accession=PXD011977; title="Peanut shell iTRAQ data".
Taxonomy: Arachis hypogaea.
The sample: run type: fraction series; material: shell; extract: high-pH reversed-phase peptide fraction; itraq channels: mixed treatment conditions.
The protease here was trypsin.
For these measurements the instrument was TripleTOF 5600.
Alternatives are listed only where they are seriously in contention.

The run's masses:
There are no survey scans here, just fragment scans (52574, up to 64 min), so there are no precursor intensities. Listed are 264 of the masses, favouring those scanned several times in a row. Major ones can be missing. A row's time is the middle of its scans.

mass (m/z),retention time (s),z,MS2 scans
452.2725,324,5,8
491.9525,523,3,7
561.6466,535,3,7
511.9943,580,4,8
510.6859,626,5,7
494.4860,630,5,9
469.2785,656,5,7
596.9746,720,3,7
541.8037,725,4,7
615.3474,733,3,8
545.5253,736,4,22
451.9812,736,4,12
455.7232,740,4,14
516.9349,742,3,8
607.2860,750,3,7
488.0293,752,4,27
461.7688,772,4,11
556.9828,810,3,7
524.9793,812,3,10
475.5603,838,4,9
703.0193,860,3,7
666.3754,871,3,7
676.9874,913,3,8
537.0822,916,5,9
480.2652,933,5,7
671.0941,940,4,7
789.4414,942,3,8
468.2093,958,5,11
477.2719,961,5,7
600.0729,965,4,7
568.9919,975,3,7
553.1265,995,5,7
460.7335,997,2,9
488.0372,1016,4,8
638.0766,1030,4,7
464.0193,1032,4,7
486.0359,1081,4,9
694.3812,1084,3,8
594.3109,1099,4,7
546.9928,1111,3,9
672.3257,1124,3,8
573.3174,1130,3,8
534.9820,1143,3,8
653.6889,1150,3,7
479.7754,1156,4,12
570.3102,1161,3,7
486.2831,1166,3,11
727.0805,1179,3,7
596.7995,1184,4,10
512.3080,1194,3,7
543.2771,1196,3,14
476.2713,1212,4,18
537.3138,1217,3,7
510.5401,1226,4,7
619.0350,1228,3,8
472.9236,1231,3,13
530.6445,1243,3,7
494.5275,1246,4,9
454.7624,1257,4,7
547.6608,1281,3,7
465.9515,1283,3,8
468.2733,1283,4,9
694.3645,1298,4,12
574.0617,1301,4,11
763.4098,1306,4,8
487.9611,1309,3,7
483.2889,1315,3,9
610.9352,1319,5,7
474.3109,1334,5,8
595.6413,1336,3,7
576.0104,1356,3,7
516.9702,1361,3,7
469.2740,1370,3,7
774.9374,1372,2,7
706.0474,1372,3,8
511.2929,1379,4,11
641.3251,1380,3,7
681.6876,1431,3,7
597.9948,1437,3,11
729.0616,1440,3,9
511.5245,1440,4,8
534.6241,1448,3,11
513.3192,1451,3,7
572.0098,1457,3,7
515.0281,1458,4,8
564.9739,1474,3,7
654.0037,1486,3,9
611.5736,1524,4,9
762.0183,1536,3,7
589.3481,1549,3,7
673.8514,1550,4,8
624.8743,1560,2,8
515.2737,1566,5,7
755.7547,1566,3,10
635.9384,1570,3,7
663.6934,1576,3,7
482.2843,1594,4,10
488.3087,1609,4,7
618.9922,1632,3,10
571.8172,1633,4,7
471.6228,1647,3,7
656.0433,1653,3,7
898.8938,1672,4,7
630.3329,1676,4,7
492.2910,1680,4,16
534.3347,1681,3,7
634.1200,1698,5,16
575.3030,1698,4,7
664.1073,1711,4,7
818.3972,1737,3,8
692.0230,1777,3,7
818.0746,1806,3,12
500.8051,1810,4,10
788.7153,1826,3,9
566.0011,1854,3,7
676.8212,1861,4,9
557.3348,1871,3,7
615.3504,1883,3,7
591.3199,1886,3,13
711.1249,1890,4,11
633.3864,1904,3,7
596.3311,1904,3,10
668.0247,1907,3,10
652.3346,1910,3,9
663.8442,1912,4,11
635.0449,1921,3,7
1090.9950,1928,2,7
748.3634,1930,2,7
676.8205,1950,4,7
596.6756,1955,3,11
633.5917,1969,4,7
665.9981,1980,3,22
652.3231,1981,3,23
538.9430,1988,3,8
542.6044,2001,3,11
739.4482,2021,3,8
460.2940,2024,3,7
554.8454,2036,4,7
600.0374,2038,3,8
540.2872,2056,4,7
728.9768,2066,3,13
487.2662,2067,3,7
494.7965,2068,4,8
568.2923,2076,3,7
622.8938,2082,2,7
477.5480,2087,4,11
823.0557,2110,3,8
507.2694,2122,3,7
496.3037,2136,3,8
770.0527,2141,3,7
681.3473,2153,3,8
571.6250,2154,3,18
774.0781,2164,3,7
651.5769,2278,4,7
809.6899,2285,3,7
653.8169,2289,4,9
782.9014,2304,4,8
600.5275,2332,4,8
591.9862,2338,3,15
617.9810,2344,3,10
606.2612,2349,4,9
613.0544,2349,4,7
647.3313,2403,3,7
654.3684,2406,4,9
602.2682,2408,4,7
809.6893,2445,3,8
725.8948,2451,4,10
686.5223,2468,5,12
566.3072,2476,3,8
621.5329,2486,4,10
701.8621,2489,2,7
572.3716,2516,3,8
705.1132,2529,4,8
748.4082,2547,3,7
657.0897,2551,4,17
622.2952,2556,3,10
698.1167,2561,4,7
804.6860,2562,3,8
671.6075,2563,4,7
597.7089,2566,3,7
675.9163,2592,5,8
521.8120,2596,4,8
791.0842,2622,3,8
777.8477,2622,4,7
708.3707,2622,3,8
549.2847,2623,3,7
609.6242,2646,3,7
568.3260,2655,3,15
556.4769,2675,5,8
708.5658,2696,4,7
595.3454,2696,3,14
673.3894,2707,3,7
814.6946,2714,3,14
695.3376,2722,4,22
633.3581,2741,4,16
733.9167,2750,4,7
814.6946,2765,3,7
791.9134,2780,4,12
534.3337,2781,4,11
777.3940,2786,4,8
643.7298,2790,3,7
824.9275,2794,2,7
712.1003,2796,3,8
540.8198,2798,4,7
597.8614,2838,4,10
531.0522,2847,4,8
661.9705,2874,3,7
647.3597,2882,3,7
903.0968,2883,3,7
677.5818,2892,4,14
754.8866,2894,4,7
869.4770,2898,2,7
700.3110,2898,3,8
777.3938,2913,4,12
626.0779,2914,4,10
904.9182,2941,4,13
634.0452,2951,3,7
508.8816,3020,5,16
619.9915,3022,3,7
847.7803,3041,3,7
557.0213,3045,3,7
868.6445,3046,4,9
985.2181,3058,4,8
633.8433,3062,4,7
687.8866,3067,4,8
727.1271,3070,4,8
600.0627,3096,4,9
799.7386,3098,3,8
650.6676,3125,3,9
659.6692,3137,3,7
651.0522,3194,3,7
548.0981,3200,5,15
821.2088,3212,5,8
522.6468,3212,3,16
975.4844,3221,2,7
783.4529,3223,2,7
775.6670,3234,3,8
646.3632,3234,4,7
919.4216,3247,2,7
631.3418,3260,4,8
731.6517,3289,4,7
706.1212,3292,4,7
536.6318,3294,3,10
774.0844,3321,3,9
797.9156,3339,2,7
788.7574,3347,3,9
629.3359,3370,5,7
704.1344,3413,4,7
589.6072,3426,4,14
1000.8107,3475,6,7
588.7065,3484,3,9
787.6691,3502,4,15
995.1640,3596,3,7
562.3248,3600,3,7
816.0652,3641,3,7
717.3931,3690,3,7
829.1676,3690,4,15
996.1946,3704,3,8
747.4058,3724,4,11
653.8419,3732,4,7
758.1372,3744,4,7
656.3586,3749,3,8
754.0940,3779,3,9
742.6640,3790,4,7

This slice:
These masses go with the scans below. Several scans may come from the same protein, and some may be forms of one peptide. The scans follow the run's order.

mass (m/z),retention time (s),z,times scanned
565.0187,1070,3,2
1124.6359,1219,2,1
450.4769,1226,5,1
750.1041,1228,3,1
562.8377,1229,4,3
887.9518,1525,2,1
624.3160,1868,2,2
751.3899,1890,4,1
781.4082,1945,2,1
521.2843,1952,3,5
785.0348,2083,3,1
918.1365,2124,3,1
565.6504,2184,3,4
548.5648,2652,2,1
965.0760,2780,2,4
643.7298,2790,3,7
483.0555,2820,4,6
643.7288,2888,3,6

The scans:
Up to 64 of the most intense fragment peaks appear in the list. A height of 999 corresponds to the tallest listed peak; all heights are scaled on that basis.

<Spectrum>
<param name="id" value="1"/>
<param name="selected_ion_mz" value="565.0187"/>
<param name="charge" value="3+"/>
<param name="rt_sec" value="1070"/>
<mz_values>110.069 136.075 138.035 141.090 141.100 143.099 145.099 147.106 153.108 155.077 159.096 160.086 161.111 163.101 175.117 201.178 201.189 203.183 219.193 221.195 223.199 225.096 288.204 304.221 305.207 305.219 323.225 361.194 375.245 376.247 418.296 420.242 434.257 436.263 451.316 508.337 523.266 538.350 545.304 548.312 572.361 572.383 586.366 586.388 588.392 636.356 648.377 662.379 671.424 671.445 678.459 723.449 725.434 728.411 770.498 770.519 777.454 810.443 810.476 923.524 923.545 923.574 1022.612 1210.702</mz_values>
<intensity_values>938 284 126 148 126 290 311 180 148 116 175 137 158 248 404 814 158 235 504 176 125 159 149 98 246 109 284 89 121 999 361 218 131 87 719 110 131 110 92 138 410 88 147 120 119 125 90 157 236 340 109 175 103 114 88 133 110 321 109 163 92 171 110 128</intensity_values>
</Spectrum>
Likeliest peptide: [+304.2054]-APVVVISHQAVLR
Probability: 0.99
Source protein: CBM20 domain-containing protein (Ahy_A01g004379, A0A445EVX6)
Fragment annotation: {"175.117": "y1+", "288.204": "y2+", "586.366": "y5+", "810.443": "y7+", "923.545": "y8+", "1022.612": "y9+", "376.247": "b1+", "572.361": "b3+", "671.445": "b4+", "770.498": "b5+", "110.069": "immonium H"}

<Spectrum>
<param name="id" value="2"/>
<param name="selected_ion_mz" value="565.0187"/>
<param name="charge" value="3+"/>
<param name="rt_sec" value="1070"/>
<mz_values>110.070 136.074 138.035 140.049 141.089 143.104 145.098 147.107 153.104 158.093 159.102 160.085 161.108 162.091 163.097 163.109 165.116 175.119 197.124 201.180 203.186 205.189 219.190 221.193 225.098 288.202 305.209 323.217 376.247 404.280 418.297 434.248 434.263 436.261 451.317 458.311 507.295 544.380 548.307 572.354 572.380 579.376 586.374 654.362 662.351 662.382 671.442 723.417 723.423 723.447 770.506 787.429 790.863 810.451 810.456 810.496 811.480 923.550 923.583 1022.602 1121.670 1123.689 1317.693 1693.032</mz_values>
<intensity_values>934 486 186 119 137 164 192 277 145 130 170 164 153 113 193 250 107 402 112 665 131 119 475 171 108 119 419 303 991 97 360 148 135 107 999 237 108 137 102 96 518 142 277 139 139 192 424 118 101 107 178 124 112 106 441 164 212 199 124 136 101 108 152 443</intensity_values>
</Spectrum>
Same precursor as scan 1 and at about the same time. Recurring here: scan 1's b4+, b5+, y1+, y2+, y5+, y7+, y8+ and y9+.
Likeliest peptide: [+304.2054]-APVVVISHQAVLR
Probability: 0.99
Source protein: CBM20 domain-containing protein (Ahy_A01g004379, A0A445EVX6)
Fragment annotation: {"175.119": "y1+", "288.202": "y2+", "458.311": "y4+", "586.374": "y5+", "723.423": "y6+", "810.456": "y7+", "923.550": "y8+", "1022.602": "y9+", "1121.670": "y10+", "376.247": "b1+", "572.380": "b3+", "671.442": "b4+", "770.506": "b5+", "158.093": "y1-NH3+", "544.380": "a3+", "1693.032": "precursor+", "110.070": "immonium H"}

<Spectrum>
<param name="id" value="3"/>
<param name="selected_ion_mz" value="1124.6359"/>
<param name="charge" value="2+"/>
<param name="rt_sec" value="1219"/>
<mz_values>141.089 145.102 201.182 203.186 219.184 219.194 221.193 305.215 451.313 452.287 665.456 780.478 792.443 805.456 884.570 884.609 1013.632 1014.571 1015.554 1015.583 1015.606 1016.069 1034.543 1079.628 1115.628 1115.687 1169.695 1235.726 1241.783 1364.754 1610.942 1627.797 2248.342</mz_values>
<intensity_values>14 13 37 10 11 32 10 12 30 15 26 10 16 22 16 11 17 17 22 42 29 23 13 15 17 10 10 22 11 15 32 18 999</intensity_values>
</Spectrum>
Likeliest peptide: [+304.2054]-FK[+304.2054]EGVAVEDLTK[+304.2054]
Probability: 0.90
Source protein: Stress-response A/B barrel domain-containing protein (Ahy_A08g039458, A0A444Y7G3)
Fragment annotation: {"451.313": "y1+", "665.456": "y3+", "780.478": "y4+", "1079.628": "y7+", "1235.726": "y9+", "1364.754": "y10+", "452.287": "b1+", "884.570": "b2+", "1013.632": "b3+", "1169.695": "b5+", "792.443": "b9++", "2248.342": "precursor+", "305.215": "intact tag"}

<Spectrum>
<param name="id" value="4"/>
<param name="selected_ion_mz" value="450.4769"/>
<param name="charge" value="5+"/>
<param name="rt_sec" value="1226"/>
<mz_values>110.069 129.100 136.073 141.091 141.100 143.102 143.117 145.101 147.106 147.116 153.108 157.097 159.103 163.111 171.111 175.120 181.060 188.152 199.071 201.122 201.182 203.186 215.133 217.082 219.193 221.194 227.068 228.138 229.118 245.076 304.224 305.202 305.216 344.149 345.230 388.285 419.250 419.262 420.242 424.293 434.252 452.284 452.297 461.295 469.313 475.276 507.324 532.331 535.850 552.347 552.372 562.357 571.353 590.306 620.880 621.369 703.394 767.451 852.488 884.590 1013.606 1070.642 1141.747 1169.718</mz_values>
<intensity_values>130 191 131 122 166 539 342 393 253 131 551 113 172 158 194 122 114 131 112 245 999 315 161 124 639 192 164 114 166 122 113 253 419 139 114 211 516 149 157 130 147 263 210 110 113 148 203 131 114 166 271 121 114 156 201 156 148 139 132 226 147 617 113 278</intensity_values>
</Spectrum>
The same neutral mass as scan 3, at another charge and at about the same time. The peaks in common include scan 3's b1+, b2+ and b5+.
Likeliest peptide: [+304.2054]-FK[+304.2054]EGVAVEDLTK[+304.2054]
Probability: 0.99
Source protein: Stress-response A/B barrel domain-containing protein (Ahy_A08g039458, A0A444Y7G3)
Fragment annotation: {"552.372": "y2+", "452.284": "b1+", "884.590": "b2+", "1013.606": "b3+", "507.324": "b3++", "1070.642": "b4+", "1169.718": "b5+", "620.880": "b6++", "424.293": "a1+", "305.216": "intact tag"}

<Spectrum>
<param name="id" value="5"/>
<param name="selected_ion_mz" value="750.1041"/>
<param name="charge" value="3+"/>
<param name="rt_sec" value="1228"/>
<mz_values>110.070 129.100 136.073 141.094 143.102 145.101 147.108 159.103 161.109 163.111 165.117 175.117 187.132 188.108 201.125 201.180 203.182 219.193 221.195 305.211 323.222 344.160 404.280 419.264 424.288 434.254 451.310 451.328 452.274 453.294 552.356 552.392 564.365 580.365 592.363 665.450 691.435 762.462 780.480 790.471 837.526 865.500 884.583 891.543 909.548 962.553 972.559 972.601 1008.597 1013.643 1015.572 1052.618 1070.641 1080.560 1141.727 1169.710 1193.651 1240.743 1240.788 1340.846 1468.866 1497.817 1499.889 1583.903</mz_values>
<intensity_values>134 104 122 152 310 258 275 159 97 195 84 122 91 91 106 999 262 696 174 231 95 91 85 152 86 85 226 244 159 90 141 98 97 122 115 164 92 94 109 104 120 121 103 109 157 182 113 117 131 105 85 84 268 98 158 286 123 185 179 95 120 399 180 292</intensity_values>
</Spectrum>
The same neutral mass as scan 3, in a different charge state and at about the same time. The peaks in common include scan 3's b2+, b3+, b5+, y1+, y3+ and y4+.
Likeliest peptide: [+304.2054]-FK[+304.2054]EGVAVEDLTK[+304.2054]
Probability: 0.99
Source protein: Stress-response A/B barrel domain-containing protein (Ahy_A08g039458, A0A444Y7G3)
Fragment annotation: {"451.310": "y1+", "552.356": "y2+", "665.450": "y3+", "780.480": "y4+", "1008.597": "y6+", "452.274": "b1+", "884.583": "b2+", "1013.643": "b3+", "1070.641": "b4+", "1169.710": "b5+", "1240.743": "b6+", "1468.866": "b8+", "1583.903": "b9+", "762.462": "y4-H2O+", "1052.618": "b4-H2O+", "424.288": "a1+", "1141.727": "a5+", "305.211": "intact tag"}

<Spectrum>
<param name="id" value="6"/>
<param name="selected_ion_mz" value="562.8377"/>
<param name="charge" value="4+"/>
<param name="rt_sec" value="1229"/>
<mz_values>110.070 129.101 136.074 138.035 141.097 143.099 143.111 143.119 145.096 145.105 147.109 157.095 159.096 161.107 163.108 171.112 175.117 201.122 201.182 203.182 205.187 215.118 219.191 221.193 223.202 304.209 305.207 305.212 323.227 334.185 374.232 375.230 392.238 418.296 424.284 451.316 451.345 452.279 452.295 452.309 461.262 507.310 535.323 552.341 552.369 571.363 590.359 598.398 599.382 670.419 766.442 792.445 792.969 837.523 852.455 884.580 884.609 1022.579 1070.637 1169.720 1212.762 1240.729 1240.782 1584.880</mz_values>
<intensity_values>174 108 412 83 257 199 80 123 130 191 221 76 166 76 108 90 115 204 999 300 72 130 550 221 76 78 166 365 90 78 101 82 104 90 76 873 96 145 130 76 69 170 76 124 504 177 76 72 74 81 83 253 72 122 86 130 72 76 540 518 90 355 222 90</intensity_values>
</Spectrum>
Same neutral mass as scan 4, in a different charge state and at about the same time. Recurring here: scan 4's b1+, b2+, b4+, b5+ and y2+.
Likeliest peptide: [+304.2054]-FK[+304.2054]EGVAVEDLTK[+304.2054]
Probability: 0.99
Source protein: Stress-response A/B barrel domain-containing protein (Ahy_A08g039458, A0A444Y7G3)
Fragment annotation: {"451.316": "y1+", "552.369": "y2+", "452.279": "b1+", "884.580": "b2+", "507.310": "b3++", "1070.637": "b4+", "1169.720": "b5+", "1240.729": "b6+", "670.419": "b7++", "792.445": "b9++", "424.284": "a1+", "305.212": "intact tag"}

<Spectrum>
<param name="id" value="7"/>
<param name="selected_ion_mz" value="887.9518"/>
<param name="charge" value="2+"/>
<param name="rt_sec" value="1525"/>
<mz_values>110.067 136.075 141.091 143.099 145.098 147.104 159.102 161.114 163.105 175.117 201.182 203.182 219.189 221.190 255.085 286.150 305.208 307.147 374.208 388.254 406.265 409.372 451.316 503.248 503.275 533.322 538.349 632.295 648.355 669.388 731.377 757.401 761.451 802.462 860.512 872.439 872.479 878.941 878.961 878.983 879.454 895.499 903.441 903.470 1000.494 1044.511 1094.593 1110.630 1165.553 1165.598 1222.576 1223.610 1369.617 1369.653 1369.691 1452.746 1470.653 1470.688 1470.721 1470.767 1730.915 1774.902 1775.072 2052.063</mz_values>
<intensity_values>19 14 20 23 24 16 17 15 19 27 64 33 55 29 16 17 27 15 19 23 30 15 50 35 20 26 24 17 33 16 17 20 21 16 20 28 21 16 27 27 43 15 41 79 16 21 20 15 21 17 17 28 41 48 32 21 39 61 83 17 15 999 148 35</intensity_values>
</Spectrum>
Likeliest peptide: [+304.2054]-TFGFDTAVEEAQR
Probability: 0.90
Source protein: ATP-dependent 6-phosphofructokinase (PFK, A0A444ZVL3)
Fragment annotation: {"175.117": "y1+", "374.208": "y3+", "503.248": "y4+", "632.295": "y5+", "731.377": "y6+", "903.441": "y8+", "1165.553": "y10+", "1222.576": "y11+", "1369.653": "y12+", "406.265": "b1+", "757.401": "b4+", "872.439": "b5+", "1044.511": "b7+", "286.150": "y2-NH3+", "878.941": "precursor-H2O++", "305.208": "intact tag"}

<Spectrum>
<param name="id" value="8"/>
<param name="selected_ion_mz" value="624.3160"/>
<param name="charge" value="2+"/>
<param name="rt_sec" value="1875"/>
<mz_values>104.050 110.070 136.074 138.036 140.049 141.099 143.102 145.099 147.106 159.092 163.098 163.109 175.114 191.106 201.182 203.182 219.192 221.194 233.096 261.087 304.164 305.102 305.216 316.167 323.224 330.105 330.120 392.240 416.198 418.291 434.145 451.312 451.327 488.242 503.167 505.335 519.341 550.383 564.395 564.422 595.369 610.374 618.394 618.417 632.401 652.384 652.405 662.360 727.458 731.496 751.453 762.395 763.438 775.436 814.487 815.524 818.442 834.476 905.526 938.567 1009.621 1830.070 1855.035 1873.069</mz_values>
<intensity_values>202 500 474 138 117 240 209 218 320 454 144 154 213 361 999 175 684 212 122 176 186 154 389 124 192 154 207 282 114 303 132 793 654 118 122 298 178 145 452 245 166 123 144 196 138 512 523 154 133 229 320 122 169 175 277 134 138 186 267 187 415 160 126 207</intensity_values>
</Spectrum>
Likeliest peptide: [+42.0106]-MMESYLK[+304.2054]
Probability: 0.99
Source protein: Calcium-transporting ATPase (Ahy_Scaffold1g106997, A0A444WU16)
Fragment annotation: {"451.312": "y1+", "564.395": "y2+", "727.458": "y3+", "814.487": "y4+", "104.050": "immonium M", "136.074": "immonium Y"}

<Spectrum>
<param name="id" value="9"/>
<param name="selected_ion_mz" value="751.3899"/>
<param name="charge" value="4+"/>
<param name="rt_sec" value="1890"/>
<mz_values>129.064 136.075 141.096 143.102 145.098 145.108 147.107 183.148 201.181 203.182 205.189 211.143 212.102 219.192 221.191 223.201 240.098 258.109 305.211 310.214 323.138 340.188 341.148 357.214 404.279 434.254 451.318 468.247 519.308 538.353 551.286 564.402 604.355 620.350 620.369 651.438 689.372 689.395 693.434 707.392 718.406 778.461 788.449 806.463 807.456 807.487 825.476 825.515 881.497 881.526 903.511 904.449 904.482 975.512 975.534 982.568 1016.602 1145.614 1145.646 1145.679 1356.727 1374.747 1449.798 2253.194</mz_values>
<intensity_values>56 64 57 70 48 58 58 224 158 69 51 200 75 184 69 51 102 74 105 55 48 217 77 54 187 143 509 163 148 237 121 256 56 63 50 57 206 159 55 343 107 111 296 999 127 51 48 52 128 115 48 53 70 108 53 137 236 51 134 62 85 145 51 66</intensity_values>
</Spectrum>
Likeliest peptide: [+304.2054]-ELGNEGAEQYDPLVVTSASSLSK[+304.2054]
Probability: 0.90
Source protein: Anamorsin homolog (Ahy_A03g016483, A0A445E3L1)
Fragment annotation: {"451.318": "y1+", "538.353": "y2+", "651.438": "y3+", "434.254": "b1+", "604.355": "b3+", "718.406": "b4+", "904.482": "b6+", "975.512": "b7+", "807.487": "y5-H2O+", "136.075": "immonium Y", "305.211": "intact tag"}

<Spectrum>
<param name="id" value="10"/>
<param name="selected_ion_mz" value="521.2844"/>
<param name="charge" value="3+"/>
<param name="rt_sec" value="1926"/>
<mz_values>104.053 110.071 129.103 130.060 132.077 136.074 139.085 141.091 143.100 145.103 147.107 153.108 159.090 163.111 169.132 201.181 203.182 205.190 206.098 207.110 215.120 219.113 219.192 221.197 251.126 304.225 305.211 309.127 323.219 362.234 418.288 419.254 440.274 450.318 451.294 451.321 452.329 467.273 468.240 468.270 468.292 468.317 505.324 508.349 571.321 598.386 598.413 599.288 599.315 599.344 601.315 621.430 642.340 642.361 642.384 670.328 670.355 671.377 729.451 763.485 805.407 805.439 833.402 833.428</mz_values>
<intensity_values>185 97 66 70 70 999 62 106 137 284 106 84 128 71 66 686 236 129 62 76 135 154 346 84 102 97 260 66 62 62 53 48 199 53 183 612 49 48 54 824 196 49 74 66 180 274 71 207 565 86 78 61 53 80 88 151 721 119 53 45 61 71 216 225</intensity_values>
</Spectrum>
Likeliest peptide: [+304.2054]-YMAYMFK[+304.2054]
Probability: 0.99
Source protein: Glyceraldehyde-3-phosphate dehydrogenase (Ahy_B08g090770, A0A444Y0K0)
Fragment annotation: {"451.321": "y1+", "598.386": "y2+", "468.270": "b1+", "599.315": "b2+", "670.355": "b3+", "833.428": "b4+", "440.274": "a1+", "571.321": "a2+", "642.361": "a3+", "104.053": "immonium M", "136.074": "immonium Y", "305.211": "intact tag"}

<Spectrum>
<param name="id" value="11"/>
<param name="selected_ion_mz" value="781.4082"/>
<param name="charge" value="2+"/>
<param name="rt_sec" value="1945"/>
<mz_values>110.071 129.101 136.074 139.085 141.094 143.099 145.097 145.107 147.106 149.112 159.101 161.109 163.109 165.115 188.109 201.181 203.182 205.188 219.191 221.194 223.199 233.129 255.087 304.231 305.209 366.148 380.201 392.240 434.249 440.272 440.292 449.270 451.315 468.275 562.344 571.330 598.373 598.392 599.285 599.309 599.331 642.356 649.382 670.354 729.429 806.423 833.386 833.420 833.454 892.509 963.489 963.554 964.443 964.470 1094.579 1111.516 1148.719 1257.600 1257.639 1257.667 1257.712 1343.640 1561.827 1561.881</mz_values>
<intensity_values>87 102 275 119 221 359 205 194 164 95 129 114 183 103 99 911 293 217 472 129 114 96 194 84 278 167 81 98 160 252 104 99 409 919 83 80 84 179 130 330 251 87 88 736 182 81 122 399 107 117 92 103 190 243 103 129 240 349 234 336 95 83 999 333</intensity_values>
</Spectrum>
The same neutral mass as scan 10, in a different charge state and at about the same time. The peaks in common include that scan's b1+, b2+, b3+, b4+, y1+ and y2+.
Likeliest peptide: [+304.2054]-YMAYMFK[+304.2054]
Probability: 0.99
Source protein: Glyceraldehyde-3-phosphate dehydrogenase (Ahy_B08g090770, A0A444Y0K0)
Fragment annotation: {"451.315": "y1+", "598.392": "y2+", "729.429": "y3+", "1094.579": "y6+", "468.275": "b1+", "599.309": "b2+", "670.354": "b3+", "833.420": "b4+", "964.470": "b5+", "1111.516": "b6+", "571.330": "a2+", "642.356": "a3+", "366.148": "internal-MAY", "136.074": "immonium Y"}

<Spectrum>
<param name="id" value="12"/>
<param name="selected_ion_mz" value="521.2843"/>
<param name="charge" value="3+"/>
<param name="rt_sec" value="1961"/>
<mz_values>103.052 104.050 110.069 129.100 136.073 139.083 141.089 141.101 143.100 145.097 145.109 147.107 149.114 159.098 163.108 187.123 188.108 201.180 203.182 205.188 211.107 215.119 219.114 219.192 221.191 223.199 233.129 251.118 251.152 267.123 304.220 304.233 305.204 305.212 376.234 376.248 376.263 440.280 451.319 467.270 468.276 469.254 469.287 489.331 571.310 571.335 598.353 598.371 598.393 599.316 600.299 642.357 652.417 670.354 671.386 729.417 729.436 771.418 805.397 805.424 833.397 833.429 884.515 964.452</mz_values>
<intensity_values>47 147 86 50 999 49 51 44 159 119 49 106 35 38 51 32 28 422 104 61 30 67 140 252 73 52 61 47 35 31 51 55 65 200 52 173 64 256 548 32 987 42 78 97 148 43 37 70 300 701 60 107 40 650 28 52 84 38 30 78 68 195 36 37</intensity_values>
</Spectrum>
The same precursor as scan 10. The peaks in common include scan 10's b1+, b2+, b3+, b4+, y1+ and y2+.
Likeliest peptide: [+304.2054]-YMAYMFK[+304.2054]
Probability: 0.99
Source protein: Glyceraldehyde-3-phosphate dehydrogenase (Ahy_B08g090770, A0A444Y0K0)
Fragment annotation: {"451.319": "y1+", "598.393": "y2+", "729.436": "y3+", "468.276": "b1+", "599.316": "b2+", "670.354": "b3+", "833.429": "b4+", "964.452": "b5+", "440.280": "a1+", "642.357": "a3+", "805.424": "a4+", "104.050": "immonium M", "136.073": "immonium Y", "305.212": "intact tag"}

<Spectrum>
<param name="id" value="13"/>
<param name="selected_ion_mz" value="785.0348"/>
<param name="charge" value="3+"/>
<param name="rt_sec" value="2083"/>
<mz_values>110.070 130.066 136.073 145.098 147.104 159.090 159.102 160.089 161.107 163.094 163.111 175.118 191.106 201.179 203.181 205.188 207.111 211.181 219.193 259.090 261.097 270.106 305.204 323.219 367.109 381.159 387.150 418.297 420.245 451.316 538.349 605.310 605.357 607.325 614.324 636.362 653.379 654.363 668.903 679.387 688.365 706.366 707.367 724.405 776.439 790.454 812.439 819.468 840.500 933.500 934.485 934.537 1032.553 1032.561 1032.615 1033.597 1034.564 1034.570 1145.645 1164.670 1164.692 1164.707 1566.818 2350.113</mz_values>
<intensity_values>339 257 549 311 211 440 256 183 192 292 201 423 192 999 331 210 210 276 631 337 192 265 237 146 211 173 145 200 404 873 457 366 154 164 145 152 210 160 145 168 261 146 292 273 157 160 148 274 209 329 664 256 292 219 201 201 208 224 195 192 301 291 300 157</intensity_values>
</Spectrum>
Likeliest peptide: no reliable match

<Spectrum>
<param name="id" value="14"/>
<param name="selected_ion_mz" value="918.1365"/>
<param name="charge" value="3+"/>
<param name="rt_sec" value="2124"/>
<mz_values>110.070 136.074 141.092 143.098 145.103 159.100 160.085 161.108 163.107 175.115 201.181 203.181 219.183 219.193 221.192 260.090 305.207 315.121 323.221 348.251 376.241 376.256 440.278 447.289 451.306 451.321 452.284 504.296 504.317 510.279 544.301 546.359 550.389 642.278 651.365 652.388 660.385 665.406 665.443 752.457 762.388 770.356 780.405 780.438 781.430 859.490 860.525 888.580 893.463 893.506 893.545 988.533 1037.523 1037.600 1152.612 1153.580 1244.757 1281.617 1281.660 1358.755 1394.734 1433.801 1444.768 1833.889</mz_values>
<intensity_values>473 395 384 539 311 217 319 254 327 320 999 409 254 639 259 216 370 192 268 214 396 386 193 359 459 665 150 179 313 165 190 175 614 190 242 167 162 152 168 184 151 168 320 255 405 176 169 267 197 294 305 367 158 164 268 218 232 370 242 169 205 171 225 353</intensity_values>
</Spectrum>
Likeliest peptide: [+304.2054]-AAGFEISGDELGTIVEGHDVK[+304.2054]
Probability: 0.99
Source protein: Calcium-transporting ATPase (Ahy_Scaffold1g106997, A0A444WU16)
Fragment annotation: {"451.321": "y1+", "550.389": "y2+", "665.406": "y3+", "859.490": "y5+", "988.533": "y6+", "544.301": "y7++", "1358.755": "y10+", "1153.580": "y19++", "376.256": "b1+", "447.289": "b2+", "504.317": "b3+", "651.365": "b4+", "780.405": "b5+", "893.506": "b6+", "1281.617": "b10+", "1394.734": "b11+", "348.251": "a1+", "260.090": "internal-SGD", "110.070": "immonium H"}

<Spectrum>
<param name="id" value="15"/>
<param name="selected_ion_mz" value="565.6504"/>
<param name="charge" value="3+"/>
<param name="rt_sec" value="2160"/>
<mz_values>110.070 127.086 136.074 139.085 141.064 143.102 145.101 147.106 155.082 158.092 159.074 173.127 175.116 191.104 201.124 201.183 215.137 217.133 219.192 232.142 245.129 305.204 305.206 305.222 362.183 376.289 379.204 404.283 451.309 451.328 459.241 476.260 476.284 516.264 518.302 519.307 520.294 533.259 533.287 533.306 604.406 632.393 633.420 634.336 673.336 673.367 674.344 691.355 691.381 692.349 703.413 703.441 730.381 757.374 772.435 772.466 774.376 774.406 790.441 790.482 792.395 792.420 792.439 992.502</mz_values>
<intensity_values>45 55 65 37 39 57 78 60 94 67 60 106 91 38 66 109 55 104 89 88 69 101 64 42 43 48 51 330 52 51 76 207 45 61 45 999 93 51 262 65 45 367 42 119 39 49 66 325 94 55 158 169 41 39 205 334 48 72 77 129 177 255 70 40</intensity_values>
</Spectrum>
Likeliest peptide: [+304.2054]-VDLASLTGTGPFGR
Probability: 0.99
Source protein: Dihydrolipoamide acetyltransferase component of pyruvate dehydrogenase complex (Ahy_A09g042015, A0A445BEL0)
Fragment annotation: {"175.116": "y1+", "232.142": "y2+", "379.204": "y3+", "476.260": "y4+", "533.287": "y5+", "634.336": "y6+", "691.355": "y7+", "792.395": "y8+", "992.502": "y10+", "404.283": "b1+", "519.307": "b2+", "632.393": "b3+", "703.441": "b4+", "158.092": "y1-NH3+", "362.183": "y3-NH3+", "459.241": "y4-NH3+", "516.264": "y5-NH3+", "673.336": "y7-H2O+", "774.376": "y8-H2O+", "772.466": "b5-H2O+", "376.289": "a1+", "604.406": "a3+", "127.086": "internal-GP-CO", "155.082": "internal-GP", "173.127": "internal-SL-CO", "201.124": "internal-SL", "215.137": "internal-LT", "217.133": "internal-PF-CO", "245.129": "internal-PF"}

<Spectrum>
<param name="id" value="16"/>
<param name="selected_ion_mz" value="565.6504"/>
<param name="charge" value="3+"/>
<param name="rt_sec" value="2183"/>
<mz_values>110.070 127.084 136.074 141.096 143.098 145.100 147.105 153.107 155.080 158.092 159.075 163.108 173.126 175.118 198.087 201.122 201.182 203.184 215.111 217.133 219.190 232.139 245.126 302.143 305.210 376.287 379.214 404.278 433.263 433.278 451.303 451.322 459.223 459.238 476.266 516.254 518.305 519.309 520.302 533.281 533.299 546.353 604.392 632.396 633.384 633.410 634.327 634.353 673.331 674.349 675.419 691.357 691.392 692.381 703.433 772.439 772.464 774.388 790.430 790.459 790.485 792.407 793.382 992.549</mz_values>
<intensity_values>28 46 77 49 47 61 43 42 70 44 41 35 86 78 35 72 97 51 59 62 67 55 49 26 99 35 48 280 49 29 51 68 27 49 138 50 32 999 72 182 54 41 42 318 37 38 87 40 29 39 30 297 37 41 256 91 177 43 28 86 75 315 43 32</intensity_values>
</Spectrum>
Same precursor as scan 15 and at about the same time. Recurring here: scan 15's y1+, y2+, y3+, y4+, y5+, y6+, y7+ and y8+.
Likeliest peptide: [+304.2054]-VDLASLTGTGPFGR
Probability: 0.99
Source protein: Dihydrolipoamide acetyltransferase component of pyruvate dehydrogenase complex (Ahy_A09g042015, A0A445BEL0)
Fragment annotation: {"175.118": "y1+", "232.139": "y2+", "379.214": "y3+", "476.266": "y4+", "533.281": "y5+", "634.327": "y6+", "691.357": "y7+", "792.407": "y8+", "404.278": "b1+", "519.309": "b2+", "632.396": "b3+", "703.433": "b4+", "790.459": "b5+", "158.092": "y1-NH3+", "215.111": "y2-NH3+", "459.238": "y4-NH3+", "516.254": "y5-NH3+", "673.331": "y7-H2O+", "774.388": "y8-H2O+", "772.439": "b5-H2O+", "376.287": "a1+", "604.392": "a3+", "159.075": "internal-AS", "201.122": "internal-SL"}

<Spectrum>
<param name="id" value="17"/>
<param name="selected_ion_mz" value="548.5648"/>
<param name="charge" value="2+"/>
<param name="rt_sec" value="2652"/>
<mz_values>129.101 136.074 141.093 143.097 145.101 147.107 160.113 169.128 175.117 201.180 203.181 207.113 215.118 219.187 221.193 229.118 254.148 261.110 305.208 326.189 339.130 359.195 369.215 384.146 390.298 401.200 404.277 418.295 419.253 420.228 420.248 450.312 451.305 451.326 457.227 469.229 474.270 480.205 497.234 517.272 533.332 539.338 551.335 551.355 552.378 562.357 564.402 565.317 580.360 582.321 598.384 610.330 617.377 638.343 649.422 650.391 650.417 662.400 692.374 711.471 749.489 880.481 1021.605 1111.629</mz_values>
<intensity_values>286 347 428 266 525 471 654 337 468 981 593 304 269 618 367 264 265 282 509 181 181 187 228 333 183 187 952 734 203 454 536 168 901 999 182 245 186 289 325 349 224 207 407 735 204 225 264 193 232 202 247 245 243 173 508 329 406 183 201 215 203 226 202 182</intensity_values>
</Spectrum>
Likeliest peptide: no confident match

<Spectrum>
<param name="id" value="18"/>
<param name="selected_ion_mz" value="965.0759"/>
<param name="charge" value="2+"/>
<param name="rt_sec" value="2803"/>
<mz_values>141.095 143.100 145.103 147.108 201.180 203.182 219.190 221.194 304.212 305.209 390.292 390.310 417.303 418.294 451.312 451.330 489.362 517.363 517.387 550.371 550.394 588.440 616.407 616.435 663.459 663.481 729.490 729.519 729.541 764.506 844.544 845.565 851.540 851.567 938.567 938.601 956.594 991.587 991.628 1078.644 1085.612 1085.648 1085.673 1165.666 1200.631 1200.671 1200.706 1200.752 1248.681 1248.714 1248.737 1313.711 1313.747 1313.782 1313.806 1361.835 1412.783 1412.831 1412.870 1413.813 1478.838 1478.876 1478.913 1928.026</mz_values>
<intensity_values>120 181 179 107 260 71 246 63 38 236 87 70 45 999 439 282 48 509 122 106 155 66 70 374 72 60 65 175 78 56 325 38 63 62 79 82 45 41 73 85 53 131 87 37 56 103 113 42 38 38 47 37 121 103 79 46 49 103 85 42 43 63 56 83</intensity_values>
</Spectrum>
Likeliest peptide: [+304.2054]-IVVLDFSSTLVK[+304.2054]
Probability: 0.99
Source protein: Stress-response A/B barrel domain-containing protein (Ahy_A08g039458, A0A444Y7G3)
Fragment annotation: {"451.312": "y1+", "550.394": "y2+", "663.481": "y3+", "764.506": "y4+", "851.540": "y5+", "938.567": "y6+", "1085.648": "y7+", "1200.671": "y8+", "1313.747": "y9+", "1412.831": "y10+", "418.294": "b1+", "517.363": "b2+", "616.435": "b3+", "729.519": "b4+", "844.544": "b5+", "991.628": "b6+", "1078.644": "b7+", "1165.666": "b8+", "1478.876": "b11+", "1248.714": "b9-H2O+", "489.362": "a2+", "588.440": "a3+", "956.594": "precursor-NH3++"}

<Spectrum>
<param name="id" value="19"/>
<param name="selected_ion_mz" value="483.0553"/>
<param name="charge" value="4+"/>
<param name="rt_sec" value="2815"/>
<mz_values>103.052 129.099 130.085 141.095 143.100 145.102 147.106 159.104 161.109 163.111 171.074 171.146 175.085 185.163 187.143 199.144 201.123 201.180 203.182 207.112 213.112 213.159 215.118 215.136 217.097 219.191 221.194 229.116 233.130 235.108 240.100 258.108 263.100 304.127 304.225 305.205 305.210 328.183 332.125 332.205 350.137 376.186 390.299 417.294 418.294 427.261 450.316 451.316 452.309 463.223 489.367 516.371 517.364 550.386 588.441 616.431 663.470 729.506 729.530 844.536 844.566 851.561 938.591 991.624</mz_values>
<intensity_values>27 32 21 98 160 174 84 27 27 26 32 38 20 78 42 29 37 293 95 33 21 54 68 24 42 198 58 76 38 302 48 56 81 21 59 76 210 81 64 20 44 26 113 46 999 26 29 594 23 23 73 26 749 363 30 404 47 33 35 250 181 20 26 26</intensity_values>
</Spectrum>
The same neutral mass as scan 18, in a different charge state and at about the same time. The peaks in common include scan 18's b2+, b3+, b4+, b5+, b6+, y1+, y2+ and y3+.
Likeliest peptide: [+304.2054]-IVVLDFSSTLVK[+304.2054]
Probability: 0.99
Source protein: Stress-response A/B barrel domain-containing protein (Ahy_A08g039458, A0A444Y7G3)
Fragment annotation: {"451.316": "y1+", "550.386": "y2+", "663.470": "y3+", "851.561": "y5+", "938.591": "y6+", "418.294": "b1+", "517.364": "b2+", "616.431": "b3+", "729.506": "b4+", "844.536": "b5+", "991.624": "b6+", "390.299": "a1+", "489.367": "a2+", "588.441": "a3+", "185.163": "internal-VL-CO", "187.143": "internal-TL-CO", "199.144": "internal-VV", "201.123": "internal-LD-CO", "207.112": "internal-FS-CO", "213.159": "internal-VL", "215.136": "internal-TL", "217.097": "internal-FS-H2O", "229.116": "internal-LD", "235.108": "internal-FS", "263.100": "internal-DF", "376.186": "internal-LDF", "305.210": "intact tag"}

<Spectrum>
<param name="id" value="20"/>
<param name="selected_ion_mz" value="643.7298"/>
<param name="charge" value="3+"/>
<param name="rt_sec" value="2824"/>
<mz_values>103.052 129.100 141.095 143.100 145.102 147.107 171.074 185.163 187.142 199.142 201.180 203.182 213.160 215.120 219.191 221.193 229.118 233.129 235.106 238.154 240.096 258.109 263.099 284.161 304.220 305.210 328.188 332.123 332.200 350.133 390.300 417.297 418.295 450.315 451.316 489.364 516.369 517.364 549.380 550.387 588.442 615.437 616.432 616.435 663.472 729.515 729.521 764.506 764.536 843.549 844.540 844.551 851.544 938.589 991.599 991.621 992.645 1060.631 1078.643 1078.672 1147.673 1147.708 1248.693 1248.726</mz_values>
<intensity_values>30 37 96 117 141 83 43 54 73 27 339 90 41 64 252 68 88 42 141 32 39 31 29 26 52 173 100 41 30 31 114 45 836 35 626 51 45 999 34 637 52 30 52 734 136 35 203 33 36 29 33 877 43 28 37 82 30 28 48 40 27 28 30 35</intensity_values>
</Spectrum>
Same neutral mass as scan 19, in a different charge state and at about the same time. Recurring here: scan 19's b4+, b5+, b6+, y1+, y2+, y3+, y5+ and y6+.
Likeliest peptide: [+304.2054]-IVVLDFSSTLVK[+304.2054]
Probability: 0.99
Source protein: Stress-response A/B barrel domain-containing protein (Ahy_A08g039458, A0A444Y7G3)
Fragment annotation: {"451.316": "y1+", "550.387": "y2+", "663.472": "y3+", "764.506": "y4+", "851.544": "y5+", "938.589": "y6+", "418.295": "b1+", "517.364": "b2+", "616.432": "b3+", "729.515": "b4+", "844.540": "b5+", "991.621": "b6+", "1078.643": "b7+", "1060.631": "b7-H2O+", "1147.673": "b8-H2O+", "1248.726": "b9-H2O+", "390.300": "a1+", "489.364": "a2+", "588.442": "a3+", "185.163": "internal-VL-CO", "199.142": "internal-VV", "213.160": "internal-VL", "229.118": "internal-LD", "235.106": "internal-FS", "328.188": "internal-VLD", "332.123": "internal-DFS-H2O", "350.133": "internal-DFS", "305.210": "intact tag"}

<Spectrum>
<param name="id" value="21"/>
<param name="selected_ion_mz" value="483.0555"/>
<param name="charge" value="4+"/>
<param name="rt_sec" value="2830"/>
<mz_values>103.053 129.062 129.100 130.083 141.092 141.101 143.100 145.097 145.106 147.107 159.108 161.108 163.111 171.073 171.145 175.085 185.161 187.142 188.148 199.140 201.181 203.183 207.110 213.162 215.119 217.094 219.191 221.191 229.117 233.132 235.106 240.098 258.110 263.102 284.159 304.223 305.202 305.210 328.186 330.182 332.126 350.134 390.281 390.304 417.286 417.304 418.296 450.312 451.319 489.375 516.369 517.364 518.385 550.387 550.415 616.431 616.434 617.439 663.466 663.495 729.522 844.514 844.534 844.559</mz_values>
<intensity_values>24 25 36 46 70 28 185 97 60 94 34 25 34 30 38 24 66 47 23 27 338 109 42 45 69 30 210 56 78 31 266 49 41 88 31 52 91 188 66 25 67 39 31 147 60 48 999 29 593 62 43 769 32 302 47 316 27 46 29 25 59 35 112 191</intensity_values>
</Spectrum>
The same precursor as scan 19 and at about the same time. Recurring here: that scan's b1+, b2+, b3+, b4+, b5+, y1+, y2+ and y3+.
Likeliest peptide: [+304.2054]-IVVLDFSSTLVK[+304.2054]
Probability: 0.99
Source protein: Stress-response A/B barrel domain-containing protein (Ahy_A08g039458, A0A444Y7G3)
Fragment annotation: {"451.319": "y1+", "550.387": "y2+", "663.466": "y3+", "418.296": "b1+", "517.364": "b2+", "616.434": "b3+", "729.522": "b4+", "844.534": "b5+", "390.304": "a1+", "489.375": "a2+", "229.117": "internal-LD", "235.106": "internal-FS", "263.102": "internal-DF", "328.186": "internal-VLD", "332.126": "internal-DFS-H2O", "350.134": "internal-DFS", "305.210": "intact tag"}

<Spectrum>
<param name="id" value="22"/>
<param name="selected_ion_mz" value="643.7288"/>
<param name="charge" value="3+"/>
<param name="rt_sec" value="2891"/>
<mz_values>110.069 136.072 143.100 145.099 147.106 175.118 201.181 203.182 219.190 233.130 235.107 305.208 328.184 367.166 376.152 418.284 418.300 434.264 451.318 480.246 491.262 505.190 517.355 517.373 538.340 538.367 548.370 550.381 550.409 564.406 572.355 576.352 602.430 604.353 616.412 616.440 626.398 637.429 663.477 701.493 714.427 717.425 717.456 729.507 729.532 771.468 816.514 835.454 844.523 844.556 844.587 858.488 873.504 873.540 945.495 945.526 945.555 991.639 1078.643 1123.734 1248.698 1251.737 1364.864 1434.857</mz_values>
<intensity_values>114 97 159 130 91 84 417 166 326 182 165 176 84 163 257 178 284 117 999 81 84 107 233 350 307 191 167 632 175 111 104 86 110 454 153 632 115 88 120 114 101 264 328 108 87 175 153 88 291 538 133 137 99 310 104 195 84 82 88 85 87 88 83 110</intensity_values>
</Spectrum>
Same precursor as scan 20. The peaks in common include that scan's b3+, b4+, b5+, b6+, b7+, y1+, y2+ and y3+.
Likeliest peptide: [+304.2054]-IVVLDFSSTLVK[+304.2054]
Probability: 0.99
Source protein: Stress-response A/B barrel domain-containing protein (Ahy_A08g039458, A0A444Y7G3)
Fragment annotation: {"451.318": "y1+", "550.381": "y2+", "663.477": "y3+", "418.300": "b1+", "517.373": "b2+", "616.440": "b3+", "729.507": "b4+", "844.556": "b5+", "991.639": "b6+", "1078.643": "b7+", "1248.698": "b9-H2O+"}

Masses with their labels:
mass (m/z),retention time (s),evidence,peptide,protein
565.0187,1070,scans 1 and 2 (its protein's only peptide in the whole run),[+304.2054]-APVVVISHQAVLR,CBM20 domain-containing protein (A0A445EVX6) (rests on one peptide)
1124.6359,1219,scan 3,[+304.2054]-FK[+304.2054]EGVAVEDLTK[+304.2054],Stress-response A/B barrel domain-containing protein (A0A444Y7G3)
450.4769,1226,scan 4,[+304.2054]-FK[+304.2054]EGVAVEDLTK[+304.2054],Stress-response A/B barrel domain-containing protein (A0A444Y7G3)
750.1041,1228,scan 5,[+304.2054]-FK[+304.2054]EGVAVEDLTK[+304.2054],Stress-response A/B barrel domain-containing protein (A0A444Y7G3)
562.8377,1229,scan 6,[+304.2054]-FK[+304.2054]EGVAVEDLTK[+304.2054],Stress-response A/B barrel domain-containing protein (A0A444Y7G3)
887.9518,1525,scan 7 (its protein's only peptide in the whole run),[+304.2054]-TFGFDTAVEEAQR,PFK (rests on one peptide)
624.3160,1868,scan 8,[+42.0106]-MMESYLK[+304.2054],Calcium-transporting ATPase (A0A444WU16)
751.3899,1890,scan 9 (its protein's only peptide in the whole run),[+304.2054]-ELGNEGAEQYDPLVVTSASSLSK[+304.2054],Anamorsin homolog (A0A445E3L1) (rests on one peptide)
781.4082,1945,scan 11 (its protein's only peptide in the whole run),[+304.2054]-YMAYMFK[+304.2054],Glyceraldehyde-3-phosphate dehydrogenase (A0A444Y0K0) (rests on one peptide)
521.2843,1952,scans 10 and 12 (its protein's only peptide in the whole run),[+304.2054]-YMAYMFK[+304.2054],Glyceraldehyde-3-phosphate dehydrogenase (A0A444Y0K0) (rests on one peptide)
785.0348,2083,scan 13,unassigned,-
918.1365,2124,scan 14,[+304.2054]-AAGFEISGDELGTIVEGHDVK[+304.2054],Calcium-transporting ATPase (A0A444WU16)
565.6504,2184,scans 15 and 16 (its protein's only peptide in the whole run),[+304.2054]-VDLASLTGTGPFGR,Dihydrolipoamide acetyltransferase component of pyruvate dehydrogenase complex (A0A445BEL0) (rests on one peptide)
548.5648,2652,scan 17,unassigned,-
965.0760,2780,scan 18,[+304.2054]-IVVLDFSSTLVK[+304.2054],Stress-response A/B barrel domain-containing protein (A0A444Y7G3)
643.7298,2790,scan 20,[+304.2054]-IVVLDFSSTLVK[+304.2054],Stress-response A/B barrel domain-containing protein (A0A444Y7G3)
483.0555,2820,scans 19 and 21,[+304.2054]-IVVLDFSSTLVK[+304.2054],Stress-response A/B barrel domain-containing protein (A0A444Y7G3)
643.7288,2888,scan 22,[+304.2054]-IVVLDFSSTLVK[+304.2054],Stress-response A/B barrel domain-containing protein (A0A444Y7G3)

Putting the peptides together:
- Scans 3, 4, 5, 6, 18, 19, 20, 21 and 22: 2 peptides of Stress-response A/B barrel domain-containing protein (Ahy_A08g039458, A0A444Y7G3). These scans cover residues 12-23 and 91-102 of its 106 residues.
- Scans 8 and 14: 2 peptides of Calcium-transporting ATPase (Ahy_Scaffold1g106997, A0A444WU16). These scans cover residues 1-7 and 94-114 of its 1017 residues.